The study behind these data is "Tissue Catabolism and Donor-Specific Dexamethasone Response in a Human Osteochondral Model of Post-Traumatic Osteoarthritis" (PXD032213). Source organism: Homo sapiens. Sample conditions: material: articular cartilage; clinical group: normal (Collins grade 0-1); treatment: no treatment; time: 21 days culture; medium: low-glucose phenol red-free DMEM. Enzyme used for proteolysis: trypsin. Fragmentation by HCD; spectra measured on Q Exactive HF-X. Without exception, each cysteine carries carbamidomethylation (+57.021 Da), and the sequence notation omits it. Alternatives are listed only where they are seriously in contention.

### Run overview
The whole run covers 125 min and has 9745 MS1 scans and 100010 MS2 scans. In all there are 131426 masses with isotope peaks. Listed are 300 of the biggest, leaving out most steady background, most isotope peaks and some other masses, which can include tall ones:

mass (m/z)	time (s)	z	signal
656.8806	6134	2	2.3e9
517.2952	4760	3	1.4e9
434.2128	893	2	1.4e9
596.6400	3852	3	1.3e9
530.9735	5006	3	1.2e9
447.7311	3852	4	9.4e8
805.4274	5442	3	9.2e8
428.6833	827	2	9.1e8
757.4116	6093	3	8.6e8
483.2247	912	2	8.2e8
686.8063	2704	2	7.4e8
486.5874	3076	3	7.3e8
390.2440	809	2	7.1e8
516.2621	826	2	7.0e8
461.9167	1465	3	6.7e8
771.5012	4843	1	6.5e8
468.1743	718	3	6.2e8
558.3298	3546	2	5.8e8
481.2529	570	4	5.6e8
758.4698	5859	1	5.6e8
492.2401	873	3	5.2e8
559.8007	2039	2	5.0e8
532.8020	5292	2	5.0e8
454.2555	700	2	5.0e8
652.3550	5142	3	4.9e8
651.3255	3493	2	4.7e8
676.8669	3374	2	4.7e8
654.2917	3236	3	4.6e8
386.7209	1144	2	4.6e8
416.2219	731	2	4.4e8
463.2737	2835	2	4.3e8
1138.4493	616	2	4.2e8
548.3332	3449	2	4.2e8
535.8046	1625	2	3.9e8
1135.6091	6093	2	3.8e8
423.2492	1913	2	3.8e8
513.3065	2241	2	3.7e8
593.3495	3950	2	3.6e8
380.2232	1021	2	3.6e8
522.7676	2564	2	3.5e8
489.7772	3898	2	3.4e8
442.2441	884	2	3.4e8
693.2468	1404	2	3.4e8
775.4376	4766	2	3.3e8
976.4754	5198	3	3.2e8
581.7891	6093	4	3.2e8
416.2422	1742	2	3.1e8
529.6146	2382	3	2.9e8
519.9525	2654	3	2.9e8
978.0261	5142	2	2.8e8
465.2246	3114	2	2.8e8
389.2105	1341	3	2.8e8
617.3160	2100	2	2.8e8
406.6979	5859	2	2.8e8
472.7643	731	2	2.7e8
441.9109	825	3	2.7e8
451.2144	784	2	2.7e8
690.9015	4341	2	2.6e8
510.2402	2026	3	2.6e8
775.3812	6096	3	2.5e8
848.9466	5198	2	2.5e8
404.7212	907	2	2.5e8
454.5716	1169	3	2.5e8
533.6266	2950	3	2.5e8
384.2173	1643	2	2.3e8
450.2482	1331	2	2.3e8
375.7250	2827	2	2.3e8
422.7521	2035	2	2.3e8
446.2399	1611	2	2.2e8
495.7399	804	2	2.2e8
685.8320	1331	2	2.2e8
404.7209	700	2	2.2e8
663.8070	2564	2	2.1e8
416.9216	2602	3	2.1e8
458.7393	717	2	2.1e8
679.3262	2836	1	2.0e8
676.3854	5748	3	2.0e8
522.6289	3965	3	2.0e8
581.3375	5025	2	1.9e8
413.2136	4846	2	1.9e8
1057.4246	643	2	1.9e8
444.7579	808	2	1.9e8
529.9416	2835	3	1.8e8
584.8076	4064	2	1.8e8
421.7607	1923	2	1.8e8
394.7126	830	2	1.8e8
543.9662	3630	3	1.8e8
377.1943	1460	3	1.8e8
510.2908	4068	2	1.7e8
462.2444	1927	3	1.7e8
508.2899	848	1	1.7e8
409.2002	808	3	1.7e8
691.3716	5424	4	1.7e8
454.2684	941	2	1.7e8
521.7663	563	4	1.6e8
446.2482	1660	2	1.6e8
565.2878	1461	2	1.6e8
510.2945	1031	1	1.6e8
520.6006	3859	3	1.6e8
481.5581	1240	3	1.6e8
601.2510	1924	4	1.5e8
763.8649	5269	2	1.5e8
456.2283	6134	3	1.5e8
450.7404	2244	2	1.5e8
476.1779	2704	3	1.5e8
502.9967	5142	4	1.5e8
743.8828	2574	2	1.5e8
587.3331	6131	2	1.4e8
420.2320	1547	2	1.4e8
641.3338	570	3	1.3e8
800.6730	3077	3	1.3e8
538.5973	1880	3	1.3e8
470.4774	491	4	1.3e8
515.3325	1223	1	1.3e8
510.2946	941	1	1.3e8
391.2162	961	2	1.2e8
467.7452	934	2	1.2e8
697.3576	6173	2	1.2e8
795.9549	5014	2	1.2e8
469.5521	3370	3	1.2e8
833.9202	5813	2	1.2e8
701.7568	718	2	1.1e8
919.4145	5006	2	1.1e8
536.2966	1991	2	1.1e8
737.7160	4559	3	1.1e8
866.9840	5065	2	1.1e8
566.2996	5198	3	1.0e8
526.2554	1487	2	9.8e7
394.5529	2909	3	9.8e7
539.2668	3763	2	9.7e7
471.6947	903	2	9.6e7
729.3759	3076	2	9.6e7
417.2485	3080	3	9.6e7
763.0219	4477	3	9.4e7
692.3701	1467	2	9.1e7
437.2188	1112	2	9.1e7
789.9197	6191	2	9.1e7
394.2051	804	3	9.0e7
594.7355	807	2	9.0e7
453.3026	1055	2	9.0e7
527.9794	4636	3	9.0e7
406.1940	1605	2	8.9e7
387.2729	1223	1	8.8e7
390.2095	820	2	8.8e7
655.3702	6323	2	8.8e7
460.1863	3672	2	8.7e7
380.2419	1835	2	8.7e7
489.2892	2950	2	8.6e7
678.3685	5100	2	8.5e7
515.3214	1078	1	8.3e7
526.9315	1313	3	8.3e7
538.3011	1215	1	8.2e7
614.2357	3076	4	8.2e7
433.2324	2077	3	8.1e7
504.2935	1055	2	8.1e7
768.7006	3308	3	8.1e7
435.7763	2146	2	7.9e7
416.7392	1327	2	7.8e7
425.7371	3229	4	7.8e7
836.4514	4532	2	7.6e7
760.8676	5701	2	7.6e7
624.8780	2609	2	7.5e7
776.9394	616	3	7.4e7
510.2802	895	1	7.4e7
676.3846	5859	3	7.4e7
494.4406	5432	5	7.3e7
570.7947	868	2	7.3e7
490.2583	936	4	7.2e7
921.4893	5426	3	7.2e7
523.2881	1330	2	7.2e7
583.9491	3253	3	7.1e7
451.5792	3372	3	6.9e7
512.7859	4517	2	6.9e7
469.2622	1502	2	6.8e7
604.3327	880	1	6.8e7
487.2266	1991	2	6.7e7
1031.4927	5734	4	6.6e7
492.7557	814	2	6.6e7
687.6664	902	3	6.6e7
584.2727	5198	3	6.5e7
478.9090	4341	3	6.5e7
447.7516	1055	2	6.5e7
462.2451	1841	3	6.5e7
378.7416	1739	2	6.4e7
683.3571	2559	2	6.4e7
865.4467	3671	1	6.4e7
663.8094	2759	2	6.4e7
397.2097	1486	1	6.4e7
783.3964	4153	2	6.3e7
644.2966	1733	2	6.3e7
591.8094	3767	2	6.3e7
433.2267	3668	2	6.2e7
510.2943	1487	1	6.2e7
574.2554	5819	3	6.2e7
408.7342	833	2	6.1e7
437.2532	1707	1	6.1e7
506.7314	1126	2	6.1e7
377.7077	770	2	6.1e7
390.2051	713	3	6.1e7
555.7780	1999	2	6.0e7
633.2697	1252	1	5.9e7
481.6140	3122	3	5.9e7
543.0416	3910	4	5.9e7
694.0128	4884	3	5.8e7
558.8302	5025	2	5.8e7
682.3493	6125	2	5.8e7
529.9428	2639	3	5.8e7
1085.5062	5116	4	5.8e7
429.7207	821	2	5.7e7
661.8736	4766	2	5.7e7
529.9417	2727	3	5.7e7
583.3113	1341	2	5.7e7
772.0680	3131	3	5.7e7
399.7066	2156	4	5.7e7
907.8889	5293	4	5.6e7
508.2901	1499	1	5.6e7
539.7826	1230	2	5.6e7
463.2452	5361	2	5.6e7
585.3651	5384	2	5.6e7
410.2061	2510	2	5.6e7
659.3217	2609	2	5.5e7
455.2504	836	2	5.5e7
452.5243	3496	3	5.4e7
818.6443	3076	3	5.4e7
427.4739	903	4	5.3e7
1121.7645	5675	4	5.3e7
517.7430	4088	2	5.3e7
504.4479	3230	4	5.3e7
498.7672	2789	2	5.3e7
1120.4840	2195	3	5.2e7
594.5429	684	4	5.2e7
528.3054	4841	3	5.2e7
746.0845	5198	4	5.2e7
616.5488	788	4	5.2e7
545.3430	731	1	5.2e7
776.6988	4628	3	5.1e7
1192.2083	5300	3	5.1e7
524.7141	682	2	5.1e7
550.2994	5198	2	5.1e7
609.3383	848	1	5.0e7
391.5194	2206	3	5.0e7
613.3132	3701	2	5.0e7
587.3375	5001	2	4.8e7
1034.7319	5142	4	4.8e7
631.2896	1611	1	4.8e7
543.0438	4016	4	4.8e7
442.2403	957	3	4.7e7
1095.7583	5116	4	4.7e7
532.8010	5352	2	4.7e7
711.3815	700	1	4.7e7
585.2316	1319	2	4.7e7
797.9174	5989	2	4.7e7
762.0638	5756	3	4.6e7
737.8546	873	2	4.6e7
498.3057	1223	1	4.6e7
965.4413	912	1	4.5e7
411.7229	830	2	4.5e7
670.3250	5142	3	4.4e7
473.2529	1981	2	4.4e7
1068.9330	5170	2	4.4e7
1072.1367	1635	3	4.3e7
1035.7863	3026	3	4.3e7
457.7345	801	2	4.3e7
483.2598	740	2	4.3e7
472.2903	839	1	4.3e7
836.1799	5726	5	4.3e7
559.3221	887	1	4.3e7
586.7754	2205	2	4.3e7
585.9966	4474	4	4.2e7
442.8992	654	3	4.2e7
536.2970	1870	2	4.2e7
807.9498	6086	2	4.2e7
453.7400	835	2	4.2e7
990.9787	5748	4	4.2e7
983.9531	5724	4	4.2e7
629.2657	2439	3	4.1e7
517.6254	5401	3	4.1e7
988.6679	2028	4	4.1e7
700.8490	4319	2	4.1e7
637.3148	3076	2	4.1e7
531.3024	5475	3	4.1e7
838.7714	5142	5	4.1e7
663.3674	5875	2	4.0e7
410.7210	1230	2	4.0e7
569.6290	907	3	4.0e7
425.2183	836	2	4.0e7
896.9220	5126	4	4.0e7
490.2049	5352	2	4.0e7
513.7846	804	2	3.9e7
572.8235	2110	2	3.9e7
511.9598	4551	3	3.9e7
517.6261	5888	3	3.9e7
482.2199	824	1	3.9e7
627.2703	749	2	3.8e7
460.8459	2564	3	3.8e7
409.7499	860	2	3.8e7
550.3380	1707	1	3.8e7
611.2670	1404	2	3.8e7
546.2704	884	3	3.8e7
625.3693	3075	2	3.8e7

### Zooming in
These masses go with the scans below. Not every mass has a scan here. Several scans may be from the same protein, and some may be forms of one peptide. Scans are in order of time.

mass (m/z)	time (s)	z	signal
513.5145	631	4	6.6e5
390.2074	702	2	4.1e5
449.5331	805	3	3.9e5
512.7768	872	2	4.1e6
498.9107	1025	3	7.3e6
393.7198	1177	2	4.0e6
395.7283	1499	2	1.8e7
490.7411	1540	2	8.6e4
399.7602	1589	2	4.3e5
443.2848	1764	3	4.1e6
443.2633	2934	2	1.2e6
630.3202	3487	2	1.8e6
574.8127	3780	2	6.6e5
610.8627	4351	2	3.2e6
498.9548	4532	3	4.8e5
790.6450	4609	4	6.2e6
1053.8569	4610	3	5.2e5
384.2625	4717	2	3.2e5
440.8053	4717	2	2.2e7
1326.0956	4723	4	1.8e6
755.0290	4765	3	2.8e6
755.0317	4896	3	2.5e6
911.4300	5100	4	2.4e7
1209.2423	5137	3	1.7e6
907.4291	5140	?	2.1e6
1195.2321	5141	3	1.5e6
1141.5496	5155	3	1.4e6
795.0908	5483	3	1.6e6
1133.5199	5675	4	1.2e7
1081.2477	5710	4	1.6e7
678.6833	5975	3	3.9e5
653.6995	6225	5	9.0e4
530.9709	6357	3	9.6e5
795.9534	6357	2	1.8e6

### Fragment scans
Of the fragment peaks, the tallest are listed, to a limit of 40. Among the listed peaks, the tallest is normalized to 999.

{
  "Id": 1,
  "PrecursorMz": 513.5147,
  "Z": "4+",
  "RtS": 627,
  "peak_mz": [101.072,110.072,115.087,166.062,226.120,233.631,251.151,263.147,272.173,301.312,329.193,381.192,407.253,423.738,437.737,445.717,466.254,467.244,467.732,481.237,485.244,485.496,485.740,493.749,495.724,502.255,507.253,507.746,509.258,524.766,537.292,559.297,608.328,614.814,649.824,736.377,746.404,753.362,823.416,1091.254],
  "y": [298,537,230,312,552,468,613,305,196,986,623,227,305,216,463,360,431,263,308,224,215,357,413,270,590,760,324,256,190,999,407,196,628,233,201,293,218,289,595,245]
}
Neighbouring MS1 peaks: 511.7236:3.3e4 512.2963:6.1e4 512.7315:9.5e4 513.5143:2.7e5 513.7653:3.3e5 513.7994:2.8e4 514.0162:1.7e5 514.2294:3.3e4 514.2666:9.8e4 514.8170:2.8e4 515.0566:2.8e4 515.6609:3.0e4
Identified fragments:
272.173,y_2 +PR
329.193,y_3 +G
466.254,y_4 +H
233.631,y_4^2
537.292,y_5 +A
608.328,y_6 +A
736.377,y_7 +Q
823.416,y_8 +S
524.766,y_10^2 +PQ
485.244,y_17^4
251.151,b_2 +LH
407.253,b_3 +R
746.404,b_6 +PQN
437.737,b_7^2 +Q
502.255,b_8^2 +E
614.814,b_10^2 +PQ
467.244,y_9-H2O^2
467.732,y_9-NH3^2
493.749,b_8-NH3^2
649.824,b_11-NH3^2
509.258,prec-NH3^4
226.120,internal PQ
101.072,imm(Q)
110.072,imm(H)
485.496,y_17^4+i
Candidates, best first: {"LHRPQNQEPQSQAAHGPR": "very high, 99%"}

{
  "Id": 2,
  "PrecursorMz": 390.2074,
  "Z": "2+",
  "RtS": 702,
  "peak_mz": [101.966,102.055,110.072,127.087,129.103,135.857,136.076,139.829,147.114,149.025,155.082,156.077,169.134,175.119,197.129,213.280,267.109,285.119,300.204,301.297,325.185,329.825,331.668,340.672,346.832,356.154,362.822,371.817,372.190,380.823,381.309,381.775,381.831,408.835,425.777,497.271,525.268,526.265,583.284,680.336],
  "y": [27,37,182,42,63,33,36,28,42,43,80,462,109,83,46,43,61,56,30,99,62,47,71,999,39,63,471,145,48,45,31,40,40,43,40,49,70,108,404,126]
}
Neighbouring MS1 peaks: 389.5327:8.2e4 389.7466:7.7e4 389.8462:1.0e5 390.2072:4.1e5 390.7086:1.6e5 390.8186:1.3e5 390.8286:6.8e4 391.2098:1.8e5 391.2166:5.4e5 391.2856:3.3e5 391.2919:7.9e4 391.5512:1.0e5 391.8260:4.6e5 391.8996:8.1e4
Identified fragments:
156.077,y_1 +H
285.119,y_2 +E
356.154,y_3 +A
526.265,y_5 +GL
583.284,y_6 +G
680.336,y_7 +P
340.672,y_7^2
197.129,b_2 +VP
267.109,y_2-H2O
331.668,y_7-H2O^2
169.134,a_2
127.087,internal PG-CO
155.082,internal PG
325.185,internal PGGL
525.268,internal PGGLAE
102.055,imm(E)
110.072,imm(H)
Candidates, best first: {"VPGGLAEH": "very high, 99%"}

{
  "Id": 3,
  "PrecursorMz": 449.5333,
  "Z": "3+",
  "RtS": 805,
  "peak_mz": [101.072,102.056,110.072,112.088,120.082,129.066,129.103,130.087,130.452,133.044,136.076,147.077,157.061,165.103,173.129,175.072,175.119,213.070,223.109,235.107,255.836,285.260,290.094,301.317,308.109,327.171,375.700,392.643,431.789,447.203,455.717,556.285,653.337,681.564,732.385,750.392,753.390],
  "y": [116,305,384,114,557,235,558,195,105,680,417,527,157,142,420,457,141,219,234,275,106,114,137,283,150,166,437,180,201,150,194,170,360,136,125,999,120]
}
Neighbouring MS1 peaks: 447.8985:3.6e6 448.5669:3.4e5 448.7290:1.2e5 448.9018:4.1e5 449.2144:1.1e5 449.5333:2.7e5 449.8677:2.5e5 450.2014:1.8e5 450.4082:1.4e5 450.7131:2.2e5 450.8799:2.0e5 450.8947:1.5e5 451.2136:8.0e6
Identified fragments:
556.285,y_5
653.337,y_6 +P
327.171,y_6^2
750.392,y_7 +P
375.700,y_7^2
455.717,y_8^2 +C
175.072,b_2 +SS
129.103,y_1-H2O
130.087,y_1-NH3
732.385,y_7-H2O
447.203,y_8-NH3^2
157.061,b_2-H2O
147.077,a_2
308.109,internal FC
110.072,imm(H)
120.082,imm(F)
133.044,imm(C(cam))
Candidates, best first: {"SSDFCPPGHNTK": "very high, 99%"}

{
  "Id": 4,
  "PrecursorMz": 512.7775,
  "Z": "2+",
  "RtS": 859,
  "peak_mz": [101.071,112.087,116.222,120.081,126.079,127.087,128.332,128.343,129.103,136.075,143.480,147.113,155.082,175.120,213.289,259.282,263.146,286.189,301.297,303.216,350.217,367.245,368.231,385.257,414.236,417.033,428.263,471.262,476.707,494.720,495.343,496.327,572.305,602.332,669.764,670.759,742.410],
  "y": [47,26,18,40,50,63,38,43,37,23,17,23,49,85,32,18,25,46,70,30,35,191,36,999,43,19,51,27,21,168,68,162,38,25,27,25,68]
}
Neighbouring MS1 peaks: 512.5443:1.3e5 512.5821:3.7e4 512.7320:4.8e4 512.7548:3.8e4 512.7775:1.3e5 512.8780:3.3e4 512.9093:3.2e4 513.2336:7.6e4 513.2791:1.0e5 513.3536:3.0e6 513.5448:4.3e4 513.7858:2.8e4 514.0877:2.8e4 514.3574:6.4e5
Identified fragments:
147.113,y_1 +K
414.236,y_4 +PP(+15.99)G
471.262,y_5 +G
572.305,y_6 +T
742.410,y_8 +GL
155.082,b_2 +GP
129.103,y_1-H2O
127.087,a_2
101.071,imm(Q)
Candidates, best first: {"GPQGLTGPP(+15.99)GK": "very low, 35%", "something else": "moderate, 65%"}

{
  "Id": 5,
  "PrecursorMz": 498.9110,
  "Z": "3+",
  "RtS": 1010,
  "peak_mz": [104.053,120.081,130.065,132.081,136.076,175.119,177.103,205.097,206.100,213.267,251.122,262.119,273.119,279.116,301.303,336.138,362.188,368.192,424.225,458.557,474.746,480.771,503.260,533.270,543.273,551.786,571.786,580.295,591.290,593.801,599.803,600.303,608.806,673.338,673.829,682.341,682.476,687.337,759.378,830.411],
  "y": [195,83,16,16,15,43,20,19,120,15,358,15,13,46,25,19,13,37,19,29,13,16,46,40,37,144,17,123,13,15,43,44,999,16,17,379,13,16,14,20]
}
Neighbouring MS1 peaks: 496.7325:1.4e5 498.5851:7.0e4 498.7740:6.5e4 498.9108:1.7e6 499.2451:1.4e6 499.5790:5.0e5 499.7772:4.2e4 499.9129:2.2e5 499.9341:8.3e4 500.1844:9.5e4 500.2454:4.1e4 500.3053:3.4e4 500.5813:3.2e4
Identified fragments:
175.119,y_1 +R
533.270,y_5
424.225,y_8^2 +ASR
474.746,y_9^2 +T
503.260,y_10^2 +G
551.786,y_11^2 +P
580.295,y_12^2 +G
608.806,y_13^2 +G
682.341,y_14^2 +F
279.116,b_2 +MF
336.138,b_3 +G
759.378,y_7-NH3
830.411,y_8-NH3
543.273,y_11-NH3^2
571.786,y_12-NH3^2
599.803,y_13-H2O^2
673.338,y_14-H2O^2
673.829,y_14-NH3^2
251.122,a_2
177.103,internal FG-CO
205.097,internal FG
262.119,internal FGG
104.053,imm(M)
120.081,imm(F)
600.303,y_13-H2O^2+i
Candidates, best first: {"MFGGPGTASRPSSSR": "very high, 99%"}

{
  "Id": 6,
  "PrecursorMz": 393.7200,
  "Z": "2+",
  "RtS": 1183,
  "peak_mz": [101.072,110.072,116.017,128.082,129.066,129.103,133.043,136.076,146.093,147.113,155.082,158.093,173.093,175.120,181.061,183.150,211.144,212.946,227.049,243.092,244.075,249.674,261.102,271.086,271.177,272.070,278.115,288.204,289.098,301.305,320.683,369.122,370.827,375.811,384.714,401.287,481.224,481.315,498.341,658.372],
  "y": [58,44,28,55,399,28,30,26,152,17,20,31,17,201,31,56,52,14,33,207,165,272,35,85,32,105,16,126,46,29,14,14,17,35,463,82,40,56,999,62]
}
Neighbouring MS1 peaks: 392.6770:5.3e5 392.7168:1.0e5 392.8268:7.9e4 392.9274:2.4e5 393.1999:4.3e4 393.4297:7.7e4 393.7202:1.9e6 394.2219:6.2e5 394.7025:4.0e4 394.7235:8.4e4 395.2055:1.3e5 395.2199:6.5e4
Identified fragments:
288.204,y_2 +RL
401.287,y_3 +I
498.341,y_4 +P
249.674,y_4^2
658.372,y_5 +C
129.066,b_2 +AG
289.098,b_3 +C
271.177,y_2-NH3
481.315,y_4-NH3
271.086,b_3-H2O
481.224,b_5-H2O
101.072,a_2
261.102,a_3
384.714,prec-H2O^2
183.150,internal PI-CO
211.144,internal PI
133.043,imm(C(cam))
Candidates, best first: {"AGCPIRL": "high, 95%"}

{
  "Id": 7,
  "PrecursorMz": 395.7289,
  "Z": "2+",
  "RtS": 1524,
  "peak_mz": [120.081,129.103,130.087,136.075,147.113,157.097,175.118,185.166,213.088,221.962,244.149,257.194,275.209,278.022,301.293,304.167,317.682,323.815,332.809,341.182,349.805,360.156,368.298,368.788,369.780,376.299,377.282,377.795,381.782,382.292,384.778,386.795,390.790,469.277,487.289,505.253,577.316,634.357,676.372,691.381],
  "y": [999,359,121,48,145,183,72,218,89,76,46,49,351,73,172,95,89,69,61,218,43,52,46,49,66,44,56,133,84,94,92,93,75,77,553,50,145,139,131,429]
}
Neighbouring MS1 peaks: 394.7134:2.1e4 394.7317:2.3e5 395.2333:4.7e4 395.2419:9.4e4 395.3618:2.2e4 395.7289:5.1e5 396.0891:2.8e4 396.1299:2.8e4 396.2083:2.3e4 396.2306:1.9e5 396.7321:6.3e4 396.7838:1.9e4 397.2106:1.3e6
Identified fragments:
147.113,y_1 +K
275.209,y_2 +K
487.289,y_4 +N(+0.98)P
244.149,y_4^2
634.357,y_5 +F
317.682,y_5^2
691.381,y_6 +G
157.097,b_2 +VG
304.167,b_3 +F
130.087,y_1-NH3
469.277,y_4-H2O
129.103,a_2
213.088,internal N(+0.98)P
341.182,internal N(+0.98)PK
360.156,internal FN(+0.98)P
120.081,imm(F)
Candidates, best first: {"VGFN(+0.98)PKK": "moderate, 65%", "VGFPN(+0.98)KK": "very low, 30%"}
The peaks leave doubt about the order of one residue pair.

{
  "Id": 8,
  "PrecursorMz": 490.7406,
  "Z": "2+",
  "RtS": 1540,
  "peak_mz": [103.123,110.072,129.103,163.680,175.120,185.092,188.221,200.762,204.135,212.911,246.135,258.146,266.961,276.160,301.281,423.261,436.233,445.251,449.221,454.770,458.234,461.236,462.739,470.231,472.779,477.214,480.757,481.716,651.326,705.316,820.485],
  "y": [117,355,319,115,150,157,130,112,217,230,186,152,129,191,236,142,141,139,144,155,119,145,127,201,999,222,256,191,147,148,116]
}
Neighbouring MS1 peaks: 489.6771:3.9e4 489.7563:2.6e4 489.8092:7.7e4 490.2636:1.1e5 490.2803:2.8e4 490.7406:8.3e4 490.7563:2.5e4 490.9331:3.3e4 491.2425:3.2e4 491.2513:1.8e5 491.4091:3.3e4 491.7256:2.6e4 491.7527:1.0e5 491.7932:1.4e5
Identified fragments:
276.160,y_2 +EK
461.236,y_4 +GQ
258.146,b_2 +KE
705.316,b_6
129.103,y_1-H2O
Candidates, best first: {"KEDFGQEK": "very low, 30%", "something else": "moderate, 70%"}

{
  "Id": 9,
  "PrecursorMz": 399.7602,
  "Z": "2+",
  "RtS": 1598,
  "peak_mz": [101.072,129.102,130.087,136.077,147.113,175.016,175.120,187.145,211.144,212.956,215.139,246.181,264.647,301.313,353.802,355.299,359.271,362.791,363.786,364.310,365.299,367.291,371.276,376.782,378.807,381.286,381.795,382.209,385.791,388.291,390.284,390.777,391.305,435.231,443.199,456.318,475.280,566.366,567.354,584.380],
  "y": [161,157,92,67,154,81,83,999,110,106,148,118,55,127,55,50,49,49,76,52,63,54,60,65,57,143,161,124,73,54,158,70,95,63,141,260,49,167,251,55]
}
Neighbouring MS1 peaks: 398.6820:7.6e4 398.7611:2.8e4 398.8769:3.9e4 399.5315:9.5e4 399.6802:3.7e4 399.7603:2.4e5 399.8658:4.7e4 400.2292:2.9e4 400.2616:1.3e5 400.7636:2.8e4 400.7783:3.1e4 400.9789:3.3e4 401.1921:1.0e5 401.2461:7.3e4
Identified fragments:
147.113,y_1 +K
246.181,y_2 +V
359.271,y_3 +L
456.318,y_4 +P
584.380,y_5 +Q
215.139,b_2 +TL
129.102,y_1-H2O
130.087,y_1-NH3
567.354,y_5-NH3
187.145,a_2
211.144,internal PL
101.072,imm(Q)
Candidates, best first: {"TLQPLVK": "very high, 98%"}

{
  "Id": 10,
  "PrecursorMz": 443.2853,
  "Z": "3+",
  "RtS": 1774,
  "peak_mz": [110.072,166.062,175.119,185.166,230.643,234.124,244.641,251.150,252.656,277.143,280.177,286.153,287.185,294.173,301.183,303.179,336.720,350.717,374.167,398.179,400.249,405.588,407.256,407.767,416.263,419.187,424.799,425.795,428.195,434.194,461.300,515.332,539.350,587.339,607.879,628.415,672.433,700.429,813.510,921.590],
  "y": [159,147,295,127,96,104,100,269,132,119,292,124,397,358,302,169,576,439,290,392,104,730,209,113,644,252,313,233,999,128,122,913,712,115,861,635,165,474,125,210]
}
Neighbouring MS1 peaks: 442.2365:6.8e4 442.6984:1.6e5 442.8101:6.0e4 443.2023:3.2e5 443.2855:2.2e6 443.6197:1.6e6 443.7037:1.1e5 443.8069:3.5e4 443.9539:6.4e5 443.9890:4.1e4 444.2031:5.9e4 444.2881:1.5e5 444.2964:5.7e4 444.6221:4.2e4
Identified fragments:
175.119,y_1 +R
303.179,y_2 +Q
416.263,y_3 +L
515.332,y_4 +V
628.415,y_5 +I
921.590,y_8 +PPV
461.300,y_8^2
539.350,y_9^2 +R
607.879,y_10^2 +H
405.588,y_10^3
251.150,b_2 +LH
407.256,b_3 +R
252.656,b_4^2 +P
301.183,b_5^2 +P
700.429,b_6 +V
350.717,b_6^2
813.510,b_7 +I
286.153,y_2-NH3
672.433,a_6
110.072,imm(H)
Candidates, best first: {"LHRPPVIVLQR": "very high, 99%"}

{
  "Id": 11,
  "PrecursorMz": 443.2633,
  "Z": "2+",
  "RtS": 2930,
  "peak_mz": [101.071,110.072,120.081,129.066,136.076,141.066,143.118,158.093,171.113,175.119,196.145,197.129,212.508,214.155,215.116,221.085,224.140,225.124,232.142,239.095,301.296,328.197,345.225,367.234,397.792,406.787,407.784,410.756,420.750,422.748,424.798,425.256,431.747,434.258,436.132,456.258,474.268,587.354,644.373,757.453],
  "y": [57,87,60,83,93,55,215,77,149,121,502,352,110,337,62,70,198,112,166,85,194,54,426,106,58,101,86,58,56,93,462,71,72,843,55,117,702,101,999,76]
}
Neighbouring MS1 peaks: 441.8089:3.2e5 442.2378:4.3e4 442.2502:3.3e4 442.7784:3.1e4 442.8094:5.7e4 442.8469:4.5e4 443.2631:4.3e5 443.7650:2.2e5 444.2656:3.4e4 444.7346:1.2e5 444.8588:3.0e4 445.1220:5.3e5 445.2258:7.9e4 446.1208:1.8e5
Identified fragments:
175.119,y_1 +R
232.142,y_2 +G
345.225,y_3 +L
474.268,y_4 +E
587.354,y_5 +L
644.373,y_6 +G
757.453,y_7 +I
158.093,y_1-NH3
215.116,y_2-NH3
328.197,y_3-NH3
456.258,y_4-H2O
224.140,b_2-H2O
225.124,b_2-NH3
101.071,a_1
214.155,a_2
434.258,prec-H2O^2
143.118,internal IG-CO
171.113,internal IG
Candidates, best first: {"QIGLELGR": "low, 50%", "QLGLELGR": "low, 50%"}
Leucine and isoleucine cannot be told apart here.

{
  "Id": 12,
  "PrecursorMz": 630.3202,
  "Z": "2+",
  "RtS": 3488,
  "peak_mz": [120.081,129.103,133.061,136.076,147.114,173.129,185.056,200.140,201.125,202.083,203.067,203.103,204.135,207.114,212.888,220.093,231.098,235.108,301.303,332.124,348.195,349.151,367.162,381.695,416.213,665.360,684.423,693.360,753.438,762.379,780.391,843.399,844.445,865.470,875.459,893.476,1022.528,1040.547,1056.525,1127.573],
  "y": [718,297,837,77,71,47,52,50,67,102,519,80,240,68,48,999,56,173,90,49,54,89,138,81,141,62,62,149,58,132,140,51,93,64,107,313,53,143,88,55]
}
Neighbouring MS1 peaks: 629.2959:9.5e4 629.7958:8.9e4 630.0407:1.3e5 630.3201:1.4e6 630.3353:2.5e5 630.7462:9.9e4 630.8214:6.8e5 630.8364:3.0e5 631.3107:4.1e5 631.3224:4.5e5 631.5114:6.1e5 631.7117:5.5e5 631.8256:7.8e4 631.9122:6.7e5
Identified fragments:
133.061,y_1 +N
220.093,y_2 +S
367.162,y_3 +F
200.140,b_2 +KA
693.360,b_7
780.391,b_8 +S
893.476,b_9 +L
1040.547,b_10 +F
1127.573,b_11 +S
202.083,y_2-H2O
203.067,y_2-NH3
349.151,y_3-H2O
762.379,b_8-H2O
381.695,b_8-H2O^2
875.459,b_9-H2O
1022.528,b_10-H2O
665.360,a_7
173.129,internal SL-CO
201.125,internal SL
207.114,internal FS-CO
235.108,internal FS
348.195,internal SLF
120.081,imm(F)
136.076,imm(Y)
Candidates, best first: {"KASYSGVSLFSN": "very high, 99%"}

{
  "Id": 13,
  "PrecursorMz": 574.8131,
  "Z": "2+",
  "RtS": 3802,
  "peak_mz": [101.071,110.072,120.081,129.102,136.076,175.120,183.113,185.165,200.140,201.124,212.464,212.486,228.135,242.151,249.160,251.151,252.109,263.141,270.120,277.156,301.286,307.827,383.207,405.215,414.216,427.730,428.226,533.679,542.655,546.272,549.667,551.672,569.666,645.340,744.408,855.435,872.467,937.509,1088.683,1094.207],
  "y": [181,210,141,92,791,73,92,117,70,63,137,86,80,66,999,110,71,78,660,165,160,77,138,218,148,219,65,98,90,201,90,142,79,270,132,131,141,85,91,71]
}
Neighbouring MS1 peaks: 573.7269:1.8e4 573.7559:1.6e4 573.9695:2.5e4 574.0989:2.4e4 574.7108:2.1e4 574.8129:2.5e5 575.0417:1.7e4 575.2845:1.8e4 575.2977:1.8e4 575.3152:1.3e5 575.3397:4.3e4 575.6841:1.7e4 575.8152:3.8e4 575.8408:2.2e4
Identified fragments:
270.120,y_2 +HN
383.207,y_3 +L
546.272,y_4 +Y
645.340,y_5 +V
744.408,y_6 +V
872.467,y_7 +Q
277.156,b_2 +YI
405.215,b_3 +Q
252.109,y_2-H2O
855.435,y_7-NH3
428.226,y_7-NH3^2
249.160,a_2
200.140,internal QV-CO
228.135,internal QV
242.151,internal IQ
251.151,internal LH
263.141,internal VY
414.216,internal YLH
101.071,imm(Q)
110.072,imm(H)
136.076,imm(Y)
Candidates, best first: {"YIQVVYLHN": "very high, 99%"}

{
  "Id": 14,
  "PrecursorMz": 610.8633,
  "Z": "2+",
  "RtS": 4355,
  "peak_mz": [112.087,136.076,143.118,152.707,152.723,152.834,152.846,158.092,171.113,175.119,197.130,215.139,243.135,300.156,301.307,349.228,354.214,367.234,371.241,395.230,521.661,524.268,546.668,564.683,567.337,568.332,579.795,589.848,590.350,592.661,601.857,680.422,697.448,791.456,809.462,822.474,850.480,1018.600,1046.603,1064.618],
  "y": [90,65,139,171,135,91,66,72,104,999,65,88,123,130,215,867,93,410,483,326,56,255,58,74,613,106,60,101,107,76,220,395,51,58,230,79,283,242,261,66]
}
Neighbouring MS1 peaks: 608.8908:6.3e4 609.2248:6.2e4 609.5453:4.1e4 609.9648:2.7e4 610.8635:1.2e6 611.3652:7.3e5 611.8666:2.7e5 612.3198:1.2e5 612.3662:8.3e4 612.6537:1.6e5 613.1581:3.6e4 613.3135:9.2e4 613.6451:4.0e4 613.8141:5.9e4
Identified fragments:
175.119,y_1 +R
371.241,y_3 +PV
697.448,y_6 +LGR
349.228,y_6^2
395.230,b_4
524.268,b_5 +E
850.480,b_8 +LGR
1046.603,b_10 +PV
158.092,y_1-NH3
354.214,y_3-NH3
567.337,y_5-NH3
680.422,y_6-NH3
809.462,y_7-NH3
197.130,a_2
367.234,a_4
601.857,prec-H2O^2
143.118,internal LG-CO
171.113,internal LG
215.139,internal LE-CO
243.135,internal LE
300.156,internal GLE
112.087,imm(R-NH3)
Candidates, best first: {"(-17.03)-QLGLELGRPVR": "high, 90%"}

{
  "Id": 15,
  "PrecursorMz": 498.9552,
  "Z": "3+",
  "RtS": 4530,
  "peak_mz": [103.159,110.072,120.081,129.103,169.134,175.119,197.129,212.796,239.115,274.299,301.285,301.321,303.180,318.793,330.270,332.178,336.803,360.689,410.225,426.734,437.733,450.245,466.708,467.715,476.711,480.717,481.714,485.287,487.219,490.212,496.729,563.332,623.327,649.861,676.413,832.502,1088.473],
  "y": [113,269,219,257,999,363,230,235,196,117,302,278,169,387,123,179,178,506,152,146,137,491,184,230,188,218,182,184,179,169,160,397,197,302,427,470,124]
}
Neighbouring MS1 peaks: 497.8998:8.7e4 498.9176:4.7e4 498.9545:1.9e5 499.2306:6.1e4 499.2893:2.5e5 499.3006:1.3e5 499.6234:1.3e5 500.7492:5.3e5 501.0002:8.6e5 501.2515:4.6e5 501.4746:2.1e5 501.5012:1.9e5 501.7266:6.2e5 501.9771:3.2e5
Identified fragments:
175.119,y_1 +R
303.180,y_3 +GA
450.245,y_4 +F
563.332,y_5 +I
676.413,y_6 +I
832.502,y_8 +GV
485.287,y_9^2 +H
649.861,y_12^2 +LDT
197.129,b_2 +PV
332.178,b_6^2
360.689,b_7^2 +G
410.225,b_8^2 +V
169.134,a_2
239.115,internal TH
110.072,imm(H)
120.081,imm(F)
Candidates, best first: {"PVLDTHGVIIFGAR": "very high, 99%"}

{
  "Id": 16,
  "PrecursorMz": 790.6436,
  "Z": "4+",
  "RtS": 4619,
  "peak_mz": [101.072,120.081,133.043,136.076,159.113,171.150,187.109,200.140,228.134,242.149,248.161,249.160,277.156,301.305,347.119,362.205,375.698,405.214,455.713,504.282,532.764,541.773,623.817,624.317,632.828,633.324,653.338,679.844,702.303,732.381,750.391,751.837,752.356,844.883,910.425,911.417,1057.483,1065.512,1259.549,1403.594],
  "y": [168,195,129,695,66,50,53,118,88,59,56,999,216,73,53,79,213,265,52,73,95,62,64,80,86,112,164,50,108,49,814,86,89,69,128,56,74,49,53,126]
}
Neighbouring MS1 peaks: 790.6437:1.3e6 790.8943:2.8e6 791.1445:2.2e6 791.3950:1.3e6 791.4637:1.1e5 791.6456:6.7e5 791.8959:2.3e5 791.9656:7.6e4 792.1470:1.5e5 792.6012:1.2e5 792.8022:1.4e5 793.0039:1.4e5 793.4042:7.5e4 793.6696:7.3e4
Compared with scan 3, this peptide measures about 1812.97 Da heavier. The peaks in common include that scan's y_6, y_7, y_7^2 and y_8^2.
Identified fragments:
248.161,y_2 +TK
362.205,y_3 +N
653.338,y_6 +PGH
750.391,y_7 +P
375.698,y_7^2
910.425,y_8 +C
455.713,y_8^2
1057.483,y_9 +F
1259.549,y_11 +SD
1403.594,y_13 +GS
702.303,y_13^2
751.837,y_14^2 +V
844.883,y_16^2 +SV
277.156,b_2 +YI
405.214,b_3 +Q
504.282,b_4 +V
679.844,b_11^2
732.381,y_7-H2O
249.160,a_2
159.113,internal SV-CO
187.109,internal SV
200.140,internal QV-CO
228.134,internal QV
242.149,internal IQ
347.119,internal GSSD
101.072,imm(Q)
120.081,imm(F)
133.043,imm(C(cam))
136.076,imm(Y)
Candidates, best first: {"YIQVVYLHNNNISVVGSSDFCPPGHNTK": "very high, 99%"}

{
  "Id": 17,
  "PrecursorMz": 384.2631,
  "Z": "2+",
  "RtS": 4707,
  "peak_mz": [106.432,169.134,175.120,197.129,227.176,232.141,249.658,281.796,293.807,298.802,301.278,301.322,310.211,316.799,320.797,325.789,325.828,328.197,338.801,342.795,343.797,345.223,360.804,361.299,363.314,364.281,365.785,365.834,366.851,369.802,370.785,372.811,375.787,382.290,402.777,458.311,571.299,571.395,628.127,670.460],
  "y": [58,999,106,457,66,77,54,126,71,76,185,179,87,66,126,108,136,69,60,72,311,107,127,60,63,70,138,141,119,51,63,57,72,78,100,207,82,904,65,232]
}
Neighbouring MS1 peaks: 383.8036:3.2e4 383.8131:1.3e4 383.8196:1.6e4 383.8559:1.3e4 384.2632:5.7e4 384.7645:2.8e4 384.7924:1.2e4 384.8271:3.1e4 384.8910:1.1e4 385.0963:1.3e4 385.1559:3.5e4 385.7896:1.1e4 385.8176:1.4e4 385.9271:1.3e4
Identified fragments:
175.120,y_1 +R
232.141,y_2 +G
345.223,y_3 +L
458.311,y_4 +L
571.395,y_5 +L
670.460,y_6 +V
197.129,b_2 +PV
310.211,b_3 +L
328.197,y_3-NH3
169.134,a_2
227.176,internal LL
Candidates, best first: {"PVLLLGR": "moderate, 70%", "PVLILGR": "very low, 25%"}
Leucine and isoleucine cannot be told apart here.

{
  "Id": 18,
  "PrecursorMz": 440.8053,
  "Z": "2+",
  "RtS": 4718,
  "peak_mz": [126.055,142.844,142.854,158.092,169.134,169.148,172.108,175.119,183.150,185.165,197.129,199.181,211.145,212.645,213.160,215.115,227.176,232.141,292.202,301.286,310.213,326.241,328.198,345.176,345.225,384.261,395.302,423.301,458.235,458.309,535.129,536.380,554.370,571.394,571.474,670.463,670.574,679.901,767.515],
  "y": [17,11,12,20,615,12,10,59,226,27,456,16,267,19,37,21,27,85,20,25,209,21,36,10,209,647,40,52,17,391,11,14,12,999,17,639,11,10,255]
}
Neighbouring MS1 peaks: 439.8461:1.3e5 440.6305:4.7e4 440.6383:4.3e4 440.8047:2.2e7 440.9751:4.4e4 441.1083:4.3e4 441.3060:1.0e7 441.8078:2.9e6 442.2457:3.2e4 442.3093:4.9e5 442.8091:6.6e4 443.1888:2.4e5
Identified fragments:
175.119,y_1 +R
232.141,y_2 +G
345.225,y_3 +L
458.309,y_4 +L
571.394,y_5 +L
670.463,y_6 +V
767.515,y_7 +P
384.261,y_7^2
211.145,b_2 +LP
310.213,b_3 +V
423.301,b_4 +L
536.380,b_5 +L
158.092,y_1-NH3
215.115,y_2-NH3
328.198,y_3-NH3
554.370,y_5-NH3
292.202,b_3-H2O
183.150,a_2
395.302,a_4
169.134,internal PV-CO
185.165,internal VL-CO
197.129,internal PV
199.181,internal LL-CO
213.160,internal VL
227.176,internal LL
Candidates, best first: {"LPVLLLGR": "very high, 99%"}

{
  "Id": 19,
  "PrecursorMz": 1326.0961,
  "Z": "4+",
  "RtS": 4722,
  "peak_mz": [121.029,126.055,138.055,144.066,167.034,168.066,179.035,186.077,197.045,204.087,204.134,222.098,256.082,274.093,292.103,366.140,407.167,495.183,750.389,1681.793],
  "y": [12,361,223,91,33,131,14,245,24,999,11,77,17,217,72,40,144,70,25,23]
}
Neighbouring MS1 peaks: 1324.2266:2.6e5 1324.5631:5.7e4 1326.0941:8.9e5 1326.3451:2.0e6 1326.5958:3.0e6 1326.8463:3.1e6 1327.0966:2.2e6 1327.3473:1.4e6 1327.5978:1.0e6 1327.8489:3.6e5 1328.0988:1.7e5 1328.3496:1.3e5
Identified fragments: none made
Candidates, best first: none found

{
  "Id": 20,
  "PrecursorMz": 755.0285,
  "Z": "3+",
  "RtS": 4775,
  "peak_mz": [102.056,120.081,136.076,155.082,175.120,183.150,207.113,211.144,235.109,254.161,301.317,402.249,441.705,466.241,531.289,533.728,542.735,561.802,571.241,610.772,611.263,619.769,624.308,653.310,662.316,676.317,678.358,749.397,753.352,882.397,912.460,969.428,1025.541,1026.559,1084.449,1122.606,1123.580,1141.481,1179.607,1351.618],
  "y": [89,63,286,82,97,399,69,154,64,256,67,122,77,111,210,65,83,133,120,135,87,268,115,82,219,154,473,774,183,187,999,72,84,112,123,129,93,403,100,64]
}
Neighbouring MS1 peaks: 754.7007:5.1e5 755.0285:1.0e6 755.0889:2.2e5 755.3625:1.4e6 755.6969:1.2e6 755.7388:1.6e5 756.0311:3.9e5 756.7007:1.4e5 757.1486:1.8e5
Identified fragments: none made
Candidates, best first: unassigned

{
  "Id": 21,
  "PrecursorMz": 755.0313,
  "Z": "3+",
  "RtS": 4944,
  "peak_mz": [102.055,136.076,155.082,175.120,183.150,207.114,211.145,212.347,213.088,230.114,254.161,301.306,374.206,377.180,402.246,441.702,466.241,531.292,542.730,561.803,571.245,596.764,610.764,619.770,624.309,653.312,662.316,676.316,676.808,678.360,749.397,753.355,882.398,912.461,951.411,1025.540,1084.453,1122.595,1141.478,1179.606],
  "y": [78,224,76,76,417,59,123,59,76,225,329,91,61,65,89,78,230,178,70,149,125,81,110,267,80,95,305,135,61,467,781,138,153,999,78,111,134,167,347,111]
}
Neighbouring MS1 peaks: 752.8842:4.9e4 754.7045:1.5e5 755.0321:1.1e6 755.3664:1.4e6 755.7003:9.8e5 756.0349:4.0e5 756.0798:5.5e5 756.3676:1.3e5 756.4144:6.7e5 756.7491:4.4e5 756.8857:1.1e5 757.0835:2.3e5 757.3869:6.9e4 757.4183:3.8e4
Identified fragments: none made
Candidates, best first: no reliable match

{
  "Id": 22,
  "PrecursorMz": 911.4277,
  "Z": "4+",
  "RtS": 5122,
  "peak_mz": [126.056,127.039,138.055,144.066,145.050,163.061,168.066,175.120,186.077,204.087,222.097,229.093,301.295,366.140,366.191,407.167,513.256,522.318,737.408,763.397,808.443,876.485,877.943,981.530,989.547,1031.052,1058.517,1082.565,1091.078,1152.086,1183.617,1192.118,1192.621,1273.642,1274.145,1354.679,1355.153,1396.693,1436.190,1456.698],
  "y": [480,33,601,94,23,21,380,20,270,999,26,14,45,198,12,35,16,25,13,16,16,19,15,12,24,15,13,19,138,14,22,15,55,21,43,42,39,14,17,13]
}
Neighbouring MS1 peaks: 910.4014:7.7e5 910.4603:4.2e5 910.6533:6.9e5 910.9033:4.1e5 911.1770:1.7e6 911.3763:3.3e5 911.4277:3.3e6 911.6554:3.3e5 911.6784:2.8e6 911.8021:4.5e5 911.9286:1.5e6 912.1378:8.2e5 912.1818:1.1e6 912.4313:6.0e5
Identified fragments: none made
Candidates, best first: not identified

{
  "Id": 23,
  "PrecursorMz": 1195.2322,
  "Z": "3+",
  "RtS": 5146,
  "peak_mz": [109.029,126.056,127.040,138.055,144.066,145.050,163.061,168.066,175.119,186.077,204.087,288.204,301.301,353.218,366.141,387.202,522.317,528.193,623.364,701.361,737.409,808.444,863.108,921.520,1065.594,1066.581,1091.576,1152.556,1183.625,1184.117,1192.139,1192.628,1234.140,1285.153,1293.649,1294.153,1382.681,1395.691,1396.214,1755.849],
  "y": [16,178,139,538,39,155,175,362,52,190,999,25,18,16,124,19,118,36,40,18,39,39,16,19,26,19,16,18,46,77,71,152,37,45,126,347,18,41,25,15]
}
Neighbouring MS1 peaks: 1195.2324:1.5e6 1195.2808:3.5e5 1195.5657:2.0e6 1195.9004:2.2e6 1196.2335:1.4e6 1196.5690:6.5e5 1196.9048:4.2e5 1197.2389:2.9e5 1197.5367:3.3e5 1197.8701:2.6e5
Identified fragments: none made
Candidates, best first: no peptide assigned

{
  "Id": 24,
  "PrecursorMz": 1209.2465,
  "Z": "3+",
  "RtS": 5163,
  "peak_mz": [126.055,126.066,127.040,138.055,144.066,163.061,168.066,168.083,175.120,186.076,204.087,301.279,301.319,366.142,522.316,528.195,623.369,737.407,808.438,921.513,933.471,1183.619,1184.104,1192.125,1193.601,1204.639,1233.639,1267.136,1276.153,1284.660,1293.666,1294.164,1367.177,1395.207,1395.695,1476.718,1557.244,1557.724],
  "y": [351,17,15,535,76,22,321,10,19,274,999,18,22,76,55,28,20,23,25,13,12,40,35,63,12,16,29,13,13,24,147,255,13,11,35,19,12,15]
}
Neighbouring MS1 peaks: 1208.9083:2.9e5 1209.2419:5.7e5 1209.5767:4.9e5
Identified fragments:
175.120,y_1 +R
522.316,y_4 +PHL
623.369,y_5 +T
737.407,y_6 +N
808.438,y_7 +A
921.513,y_8 +L
933.471,y_18^2
1204.639,b_12
138.055,ox HexNAc fragment
144.066,ox HexNAc fragment
168.066,ox HexNAc-2H2O
186.076,ox HexNAc-H2O
204.087,ox HexNAc
366.142,ox HexHexNAc
528.195,ox Hex2HexNAc
1192.125,Y0^2
1293.666,Y1^2
1395.207,Y2^2
1557.244,Y4^2
1294.164,Y1^2+i
Candidates, best first: {"LGLSFNSISAVDNGSLANTPHLR plus an N-glycan near 1241 Da; its composition is open, taking the precursor as the M+1 isotope peak": "high, 90%"}

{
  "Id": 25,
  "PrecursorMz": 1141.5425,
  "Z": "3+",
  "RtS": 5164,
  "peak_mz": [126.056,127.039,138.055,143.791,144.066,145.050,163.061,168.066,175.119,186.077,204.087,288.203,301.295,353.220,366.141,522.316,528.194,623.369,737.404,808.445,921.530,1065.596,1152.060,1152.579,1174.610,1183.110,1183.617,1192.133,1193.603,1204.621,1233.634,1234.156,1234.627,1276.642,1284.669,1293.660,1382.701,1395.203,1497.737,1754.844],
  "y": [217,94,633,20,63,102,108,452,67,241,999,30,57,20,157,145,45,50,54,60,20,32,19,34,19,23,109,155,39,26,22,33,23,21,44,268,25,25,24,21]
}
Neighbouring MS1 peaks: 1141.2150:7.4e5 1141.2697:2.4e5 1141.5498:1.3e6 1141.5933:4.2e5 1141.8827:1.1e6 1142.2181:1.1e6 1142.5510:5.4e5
Identified fragments:
175.119,y_1 +R
288.203,y_2 +L
522.316,y_4 +PH
623.369,y_5 +T
737.404,y_6 +N
808.445,y_7 +A
921.530,y_8 +L
1065.596,y_10 +GS
1204.621,b_12
1276.642,y_12-H2O
353.220,b_4-H2O
138.055,ox HexNAc fragment
144.066,ox HexNAc fragment
168.066,ox HexNAc-2H2O
186.077,ox HexNAc-H2O
204.087,ox HexNAc
366.141,ox HexHexNAc
528.194,ox Hex2HexNAc
1192.133,Y0^2
1293.660,Y1^2
1395.203,Y2^2
Candidates, best first: {"LGLSFNSISAVDNGSLANTPHLR plus an N-glycan near 1038 Da; its composition is open, taking the precursor as the M+1 isotope peak": "high, 90%"}

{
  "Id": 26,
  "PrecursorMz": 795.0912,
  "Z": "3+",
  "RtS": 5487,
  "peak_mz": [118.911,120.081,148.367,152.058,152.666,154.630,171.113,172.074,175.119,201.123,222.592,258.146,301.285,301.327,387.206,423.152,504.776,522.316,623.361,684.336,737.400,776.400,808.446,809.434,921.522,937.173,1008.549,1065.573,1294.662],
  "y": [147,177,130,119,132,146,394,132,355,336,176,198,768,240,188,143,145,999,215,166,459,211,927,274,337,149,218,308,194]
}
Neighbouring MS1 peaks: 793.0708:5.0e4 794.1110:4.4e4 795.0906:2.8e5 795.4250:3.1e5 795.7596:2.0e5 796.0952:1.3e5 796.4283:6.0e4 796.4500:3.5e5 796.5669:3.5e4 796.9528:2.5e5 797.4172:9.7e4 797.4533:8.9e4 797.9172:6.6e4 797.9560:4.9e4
Identified fragments:
175.119,y_1 +R
522.316,y_4 +PHL
623.361,y_5 +T
737.400,y_6 +N
808.446,y_7 +A
921.522,y_8 +L
1008.549,y_9 +S
504.776,y_9^2
1065.573,y_10 +G
1294.662,y_12 +DN
776.400,y_15^2 +SAV
171.113,b_2 +LG
201.123,internal LS
258.146,internal GLS
120.081,imm(F)
Candidates, best first: {"LGLSFNSISAVDNGSLANTPHLR": "very high, 99%"}

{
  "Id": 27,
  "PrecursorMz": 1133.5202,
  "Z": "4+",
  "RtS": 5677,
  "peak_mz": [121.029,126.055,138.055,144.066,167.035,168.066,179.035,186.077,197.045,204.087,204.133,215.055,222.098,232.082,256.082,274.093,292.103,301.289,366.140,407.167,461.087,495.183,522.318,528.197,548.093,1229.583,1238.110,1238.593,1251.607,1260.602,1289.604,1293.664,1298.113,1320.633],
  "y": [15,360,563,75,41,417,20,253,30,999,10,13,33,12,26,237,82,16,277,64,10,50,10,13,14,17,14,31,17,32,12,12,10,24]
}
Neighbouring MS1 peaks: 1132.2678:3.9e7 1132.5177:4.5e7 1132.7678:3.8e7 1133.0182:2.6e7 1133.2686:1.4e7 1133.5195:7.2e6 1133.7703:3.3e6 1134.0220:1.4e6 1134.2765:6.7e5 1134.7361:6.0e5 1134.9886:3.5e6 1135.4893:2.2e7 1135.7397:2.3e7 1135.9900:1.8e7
Identified fragments: none made
Candidates, best first: no peptide assigned

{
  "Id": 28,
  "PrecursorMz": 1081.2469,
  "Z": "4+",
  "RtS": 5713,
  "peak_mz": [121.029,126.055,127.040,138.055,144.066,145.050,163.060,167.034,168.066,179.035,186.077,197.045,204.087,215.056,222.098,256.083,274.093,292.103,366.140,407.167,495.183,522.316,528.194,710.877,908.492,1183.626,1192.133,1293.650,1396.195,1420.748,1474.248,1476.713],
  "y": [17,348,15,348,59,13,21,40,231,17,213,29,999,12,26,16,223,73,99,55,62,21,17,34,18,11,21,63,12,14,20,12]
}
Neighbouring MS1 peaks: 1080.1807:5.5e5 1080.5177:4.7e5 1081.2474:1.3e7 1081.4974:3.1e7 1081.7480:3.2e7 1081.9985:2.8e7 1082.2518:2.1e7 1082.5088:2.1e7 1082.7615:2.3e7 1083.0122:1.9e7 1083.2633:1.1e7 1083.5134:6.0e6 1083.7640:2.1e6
Identified fragments: none made
Candidates, best first: unidentified

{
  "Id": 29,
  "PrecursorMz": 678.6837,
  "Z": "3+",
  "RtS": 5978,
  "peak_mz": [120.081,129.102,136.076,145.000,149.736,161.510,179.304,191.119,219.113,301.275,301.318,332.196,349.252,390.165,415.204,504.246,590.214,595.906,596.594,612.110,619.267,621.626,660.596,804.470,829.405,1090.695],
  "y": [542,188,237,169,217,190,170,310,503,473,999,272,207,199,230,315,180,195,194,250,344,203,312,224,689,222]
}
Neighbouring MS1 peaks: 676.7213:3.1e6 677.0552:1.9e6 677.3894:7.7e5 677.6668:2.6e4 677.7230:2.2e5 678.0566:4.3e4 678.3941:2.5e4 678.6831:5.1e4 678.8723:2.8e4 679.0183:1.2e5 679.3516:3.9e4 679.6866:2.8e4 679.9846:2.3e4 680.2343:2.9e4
Identified fragments:
504.246,y_5
619.267,y_6 +N(+0.98)
829.405,y_8 +PI
415.204,y_8^2
219.113,b_2 +AF
332.196,b_3 +L
191.119,a_2
390.165,internal PEY
120.081,imm(F)
136.076,imm(Y)
Candidates, best first: {"AFLASPEYVNLPIN(+0.98)GN(+0.98)GKQ": "moderate, 65%", "AFLASPEYVNLPIN(+0.98)GNGKQ(+0.98)": "very low, 20%", "something else": "very low, 15%"}
Localization is not certain.

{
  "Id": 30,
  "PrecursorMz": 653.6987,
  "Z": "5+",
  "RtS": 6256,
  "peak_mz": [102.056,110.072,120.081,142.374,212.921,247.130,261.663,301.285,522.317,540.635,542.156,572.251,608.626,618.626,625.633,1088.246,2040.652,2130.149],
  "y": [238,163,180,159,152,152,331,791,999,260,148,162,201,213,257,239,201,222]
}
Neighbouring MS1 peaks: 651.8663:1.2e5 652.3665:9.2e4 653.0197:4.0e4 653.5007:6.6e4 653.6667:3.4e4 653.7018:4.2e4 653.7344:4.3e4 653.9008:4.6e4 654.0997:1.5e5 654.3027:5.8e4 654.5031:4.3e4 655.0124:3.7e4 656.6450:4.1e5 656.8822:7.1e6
Identified fragments: none made
Candidates, best first: none found

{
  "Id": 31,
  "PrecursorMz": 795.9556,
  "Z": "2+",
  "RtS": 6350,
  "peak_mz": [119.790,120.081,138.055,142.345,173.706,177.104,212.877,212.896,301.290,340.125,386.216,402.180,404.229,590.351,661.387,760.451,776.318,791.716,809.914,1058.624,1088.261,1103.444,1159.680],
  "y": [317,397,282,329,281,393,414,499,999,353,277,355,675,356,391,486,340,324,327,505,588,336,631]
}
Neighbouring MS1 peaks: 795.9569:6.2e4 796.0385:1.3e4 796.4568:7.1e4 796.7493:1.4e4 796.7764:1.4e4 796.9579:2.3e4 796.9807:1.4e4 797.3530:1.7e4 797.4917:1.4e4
Identified fragments:
590.351,y_6
661.387,y_7 +A
760.451,y_8 +V
1058.624,y_11 +GQI
1159.680,y_12 +T
177.104,a_2
120.081,imm(F)
Candidates, best first: {"GFGGLTGQIVAALSTAK": "high, 90%"}

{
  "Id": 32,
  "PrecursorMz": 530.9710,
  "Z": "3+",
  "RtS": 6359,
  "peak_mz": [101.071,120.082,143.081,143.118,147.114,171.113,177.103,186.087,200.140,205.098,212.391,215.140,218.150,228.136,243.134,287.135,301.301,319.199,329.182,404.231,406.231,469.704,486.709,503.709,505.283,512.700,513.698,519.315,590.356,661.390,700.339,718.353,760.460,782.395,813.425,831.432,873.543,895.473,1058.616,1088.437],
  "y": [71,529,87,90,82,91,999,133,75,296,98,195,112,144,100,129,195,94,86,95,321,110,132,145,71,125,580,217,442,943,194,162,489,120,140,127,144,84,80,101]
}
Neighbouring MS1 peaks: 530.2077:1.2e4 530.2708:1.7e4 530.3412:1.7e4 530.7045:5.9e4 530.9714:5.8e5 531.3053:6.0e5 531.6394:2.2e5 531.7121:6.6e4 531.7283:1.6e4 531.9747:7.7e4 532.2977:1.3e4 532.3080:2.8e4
Same neutral mass as scan 31, at another charge and at about the same time. The peaks in common include that scan's y_6, y_7, y_8 and y_11.
Identified fragments:
147.114,y_1 +K
218.150,y_2 +A
319.199,y_3 +T
406.231,y_4 +S
519.315,y_5 +L
590.356,y_6 +A
661.390,y_7 +A
760.460,y_8 +V
873.543,y_9 +I
1058.616,y_11 +GQ
205.098,b_2 +GF
718.353,b_8
831.432,b_9 +I
200.140,y_2-H2O
700.339,b_8-H2O
813.425,b_9-H2O
177.103,a_2
143.081,internal AA
143.118,internal GL-CO
171.113,internal GL
186.087,internal GQ
215.140,internal LT
228.136,internal GGL
287.135,internal TGQ
329.182,internal GGLT
101.071,imm(Q)
120.082,imm(F)
Candidates, best first: {"GFGGLTGQIVAALSTAK": "very high, 99%"}

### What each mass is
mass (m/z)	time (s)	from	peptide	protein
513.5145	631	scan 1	LHRPQNQEPQSQAAHGPR	a variant or close relative of COL11A2
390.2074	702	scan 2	VPGGLAEH	DCN
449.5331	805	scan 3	SSDFCPPGHNTK	DCN
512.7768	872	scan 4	GPQGLTGPP(+15.99)GK (only a guess)	COL11A2, if the peptide is right
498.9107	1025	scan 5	MFGGPGTASRPSSSR	VIM
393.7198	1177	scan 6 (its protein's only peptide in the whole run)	AGCPIRL	TTN (rests on one peptide)
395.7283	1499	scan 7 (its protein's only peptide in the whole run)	VGFN(+0.98)PKK (uncertain)	GSPT1, if the peptide is right (rests on one peptide)
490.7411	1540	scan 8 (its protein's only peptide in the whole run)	KEDFGQEK (only a guess)	MAP1B, if the peptide is right (rests on one peptide)
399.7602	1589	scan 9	TLQPLVK	VIT
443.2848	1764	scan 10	LHRPPVIVLQR	HTRA1
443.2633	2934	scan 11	QIGLELGR (I or L uncertain)	COL11A2 (or a close relative)
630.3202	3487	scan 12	KASYSGVSLFSN	DCN
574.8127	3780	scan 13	YIQVVYLHN	DCN
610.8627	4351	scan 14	(-17.03)-QLGLELGRPVR	COL11A2
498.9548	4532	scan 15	PVLDTHGVIIFGAR	COL11A2
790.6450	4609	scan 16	YIQVVYLHNNNISVVGSSDFCPPGHNTK	DCN
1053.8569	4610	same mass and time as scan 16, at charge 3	YIQVVYLHNNNISVVGSSDFCPPGHNTK	DCN
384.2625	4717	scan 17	PVLLLGR (I or L uncertain)	HTRA1 (or a close relative)
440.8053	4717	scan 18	LPVLLLGR	HTRA1
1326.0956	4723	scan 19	unassigned	-
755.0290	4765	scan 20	unassigned	-
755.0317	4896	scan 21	unassigned	-
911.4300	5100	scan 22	unassigned	-
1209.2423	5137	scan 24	LGLSFNSISAVDNGSLANTPHLR plus an N-glycan near 1241 Da; its composition is open, taking the precursor as the M+1 isotope peak	DCN
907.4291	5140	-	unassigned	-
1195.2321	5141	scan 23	unassigned	-
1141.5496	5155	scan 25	LGLSFNSISAVDNGSLANTPHLR plus an N-glycan near 1038 Da; its composition is open, taking the precursor as the M+1 isotope peak	DCN
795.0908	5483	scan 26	LGLSFNSISAVDNGSLANTPHLR	DCN
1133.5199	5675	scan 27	unassigned	-
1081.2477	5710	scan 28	unassigned	-
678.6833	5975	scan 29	AFLASPEYVNLPIN(+0.98)GN(+0.98)GKQ (site uncertain)	GSTP1
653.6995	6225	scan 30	unassigned	-
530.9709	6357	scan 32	GFGGLTGQIVAALSTAK	PRG4
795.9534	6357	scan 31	GFGGLTGQIVAALSTAK	PRG4

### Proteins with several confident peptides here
- Scans 1, 11, 14 and 15: 4 peptides of Collagen alpha-2(XI) chain (COL11A2, P13942) or of its close relatives. Scan 4 may belong here too.
- Scans 2, 3, 12, 13, 16, 24, 25 and 26: 6 peptides of Decorin (DCN, P07585). These scans cover residues 250-272, 284-291 and 293-332 of its 359 residues.
- Scans 10, 17 and 18: 3 peptides of Serine protease HTRA1 (HTRA1, Q92743). These scans cover residues 142-152 and 262-269 of its 480 residues. 1 of the peptides could also come from a close relative.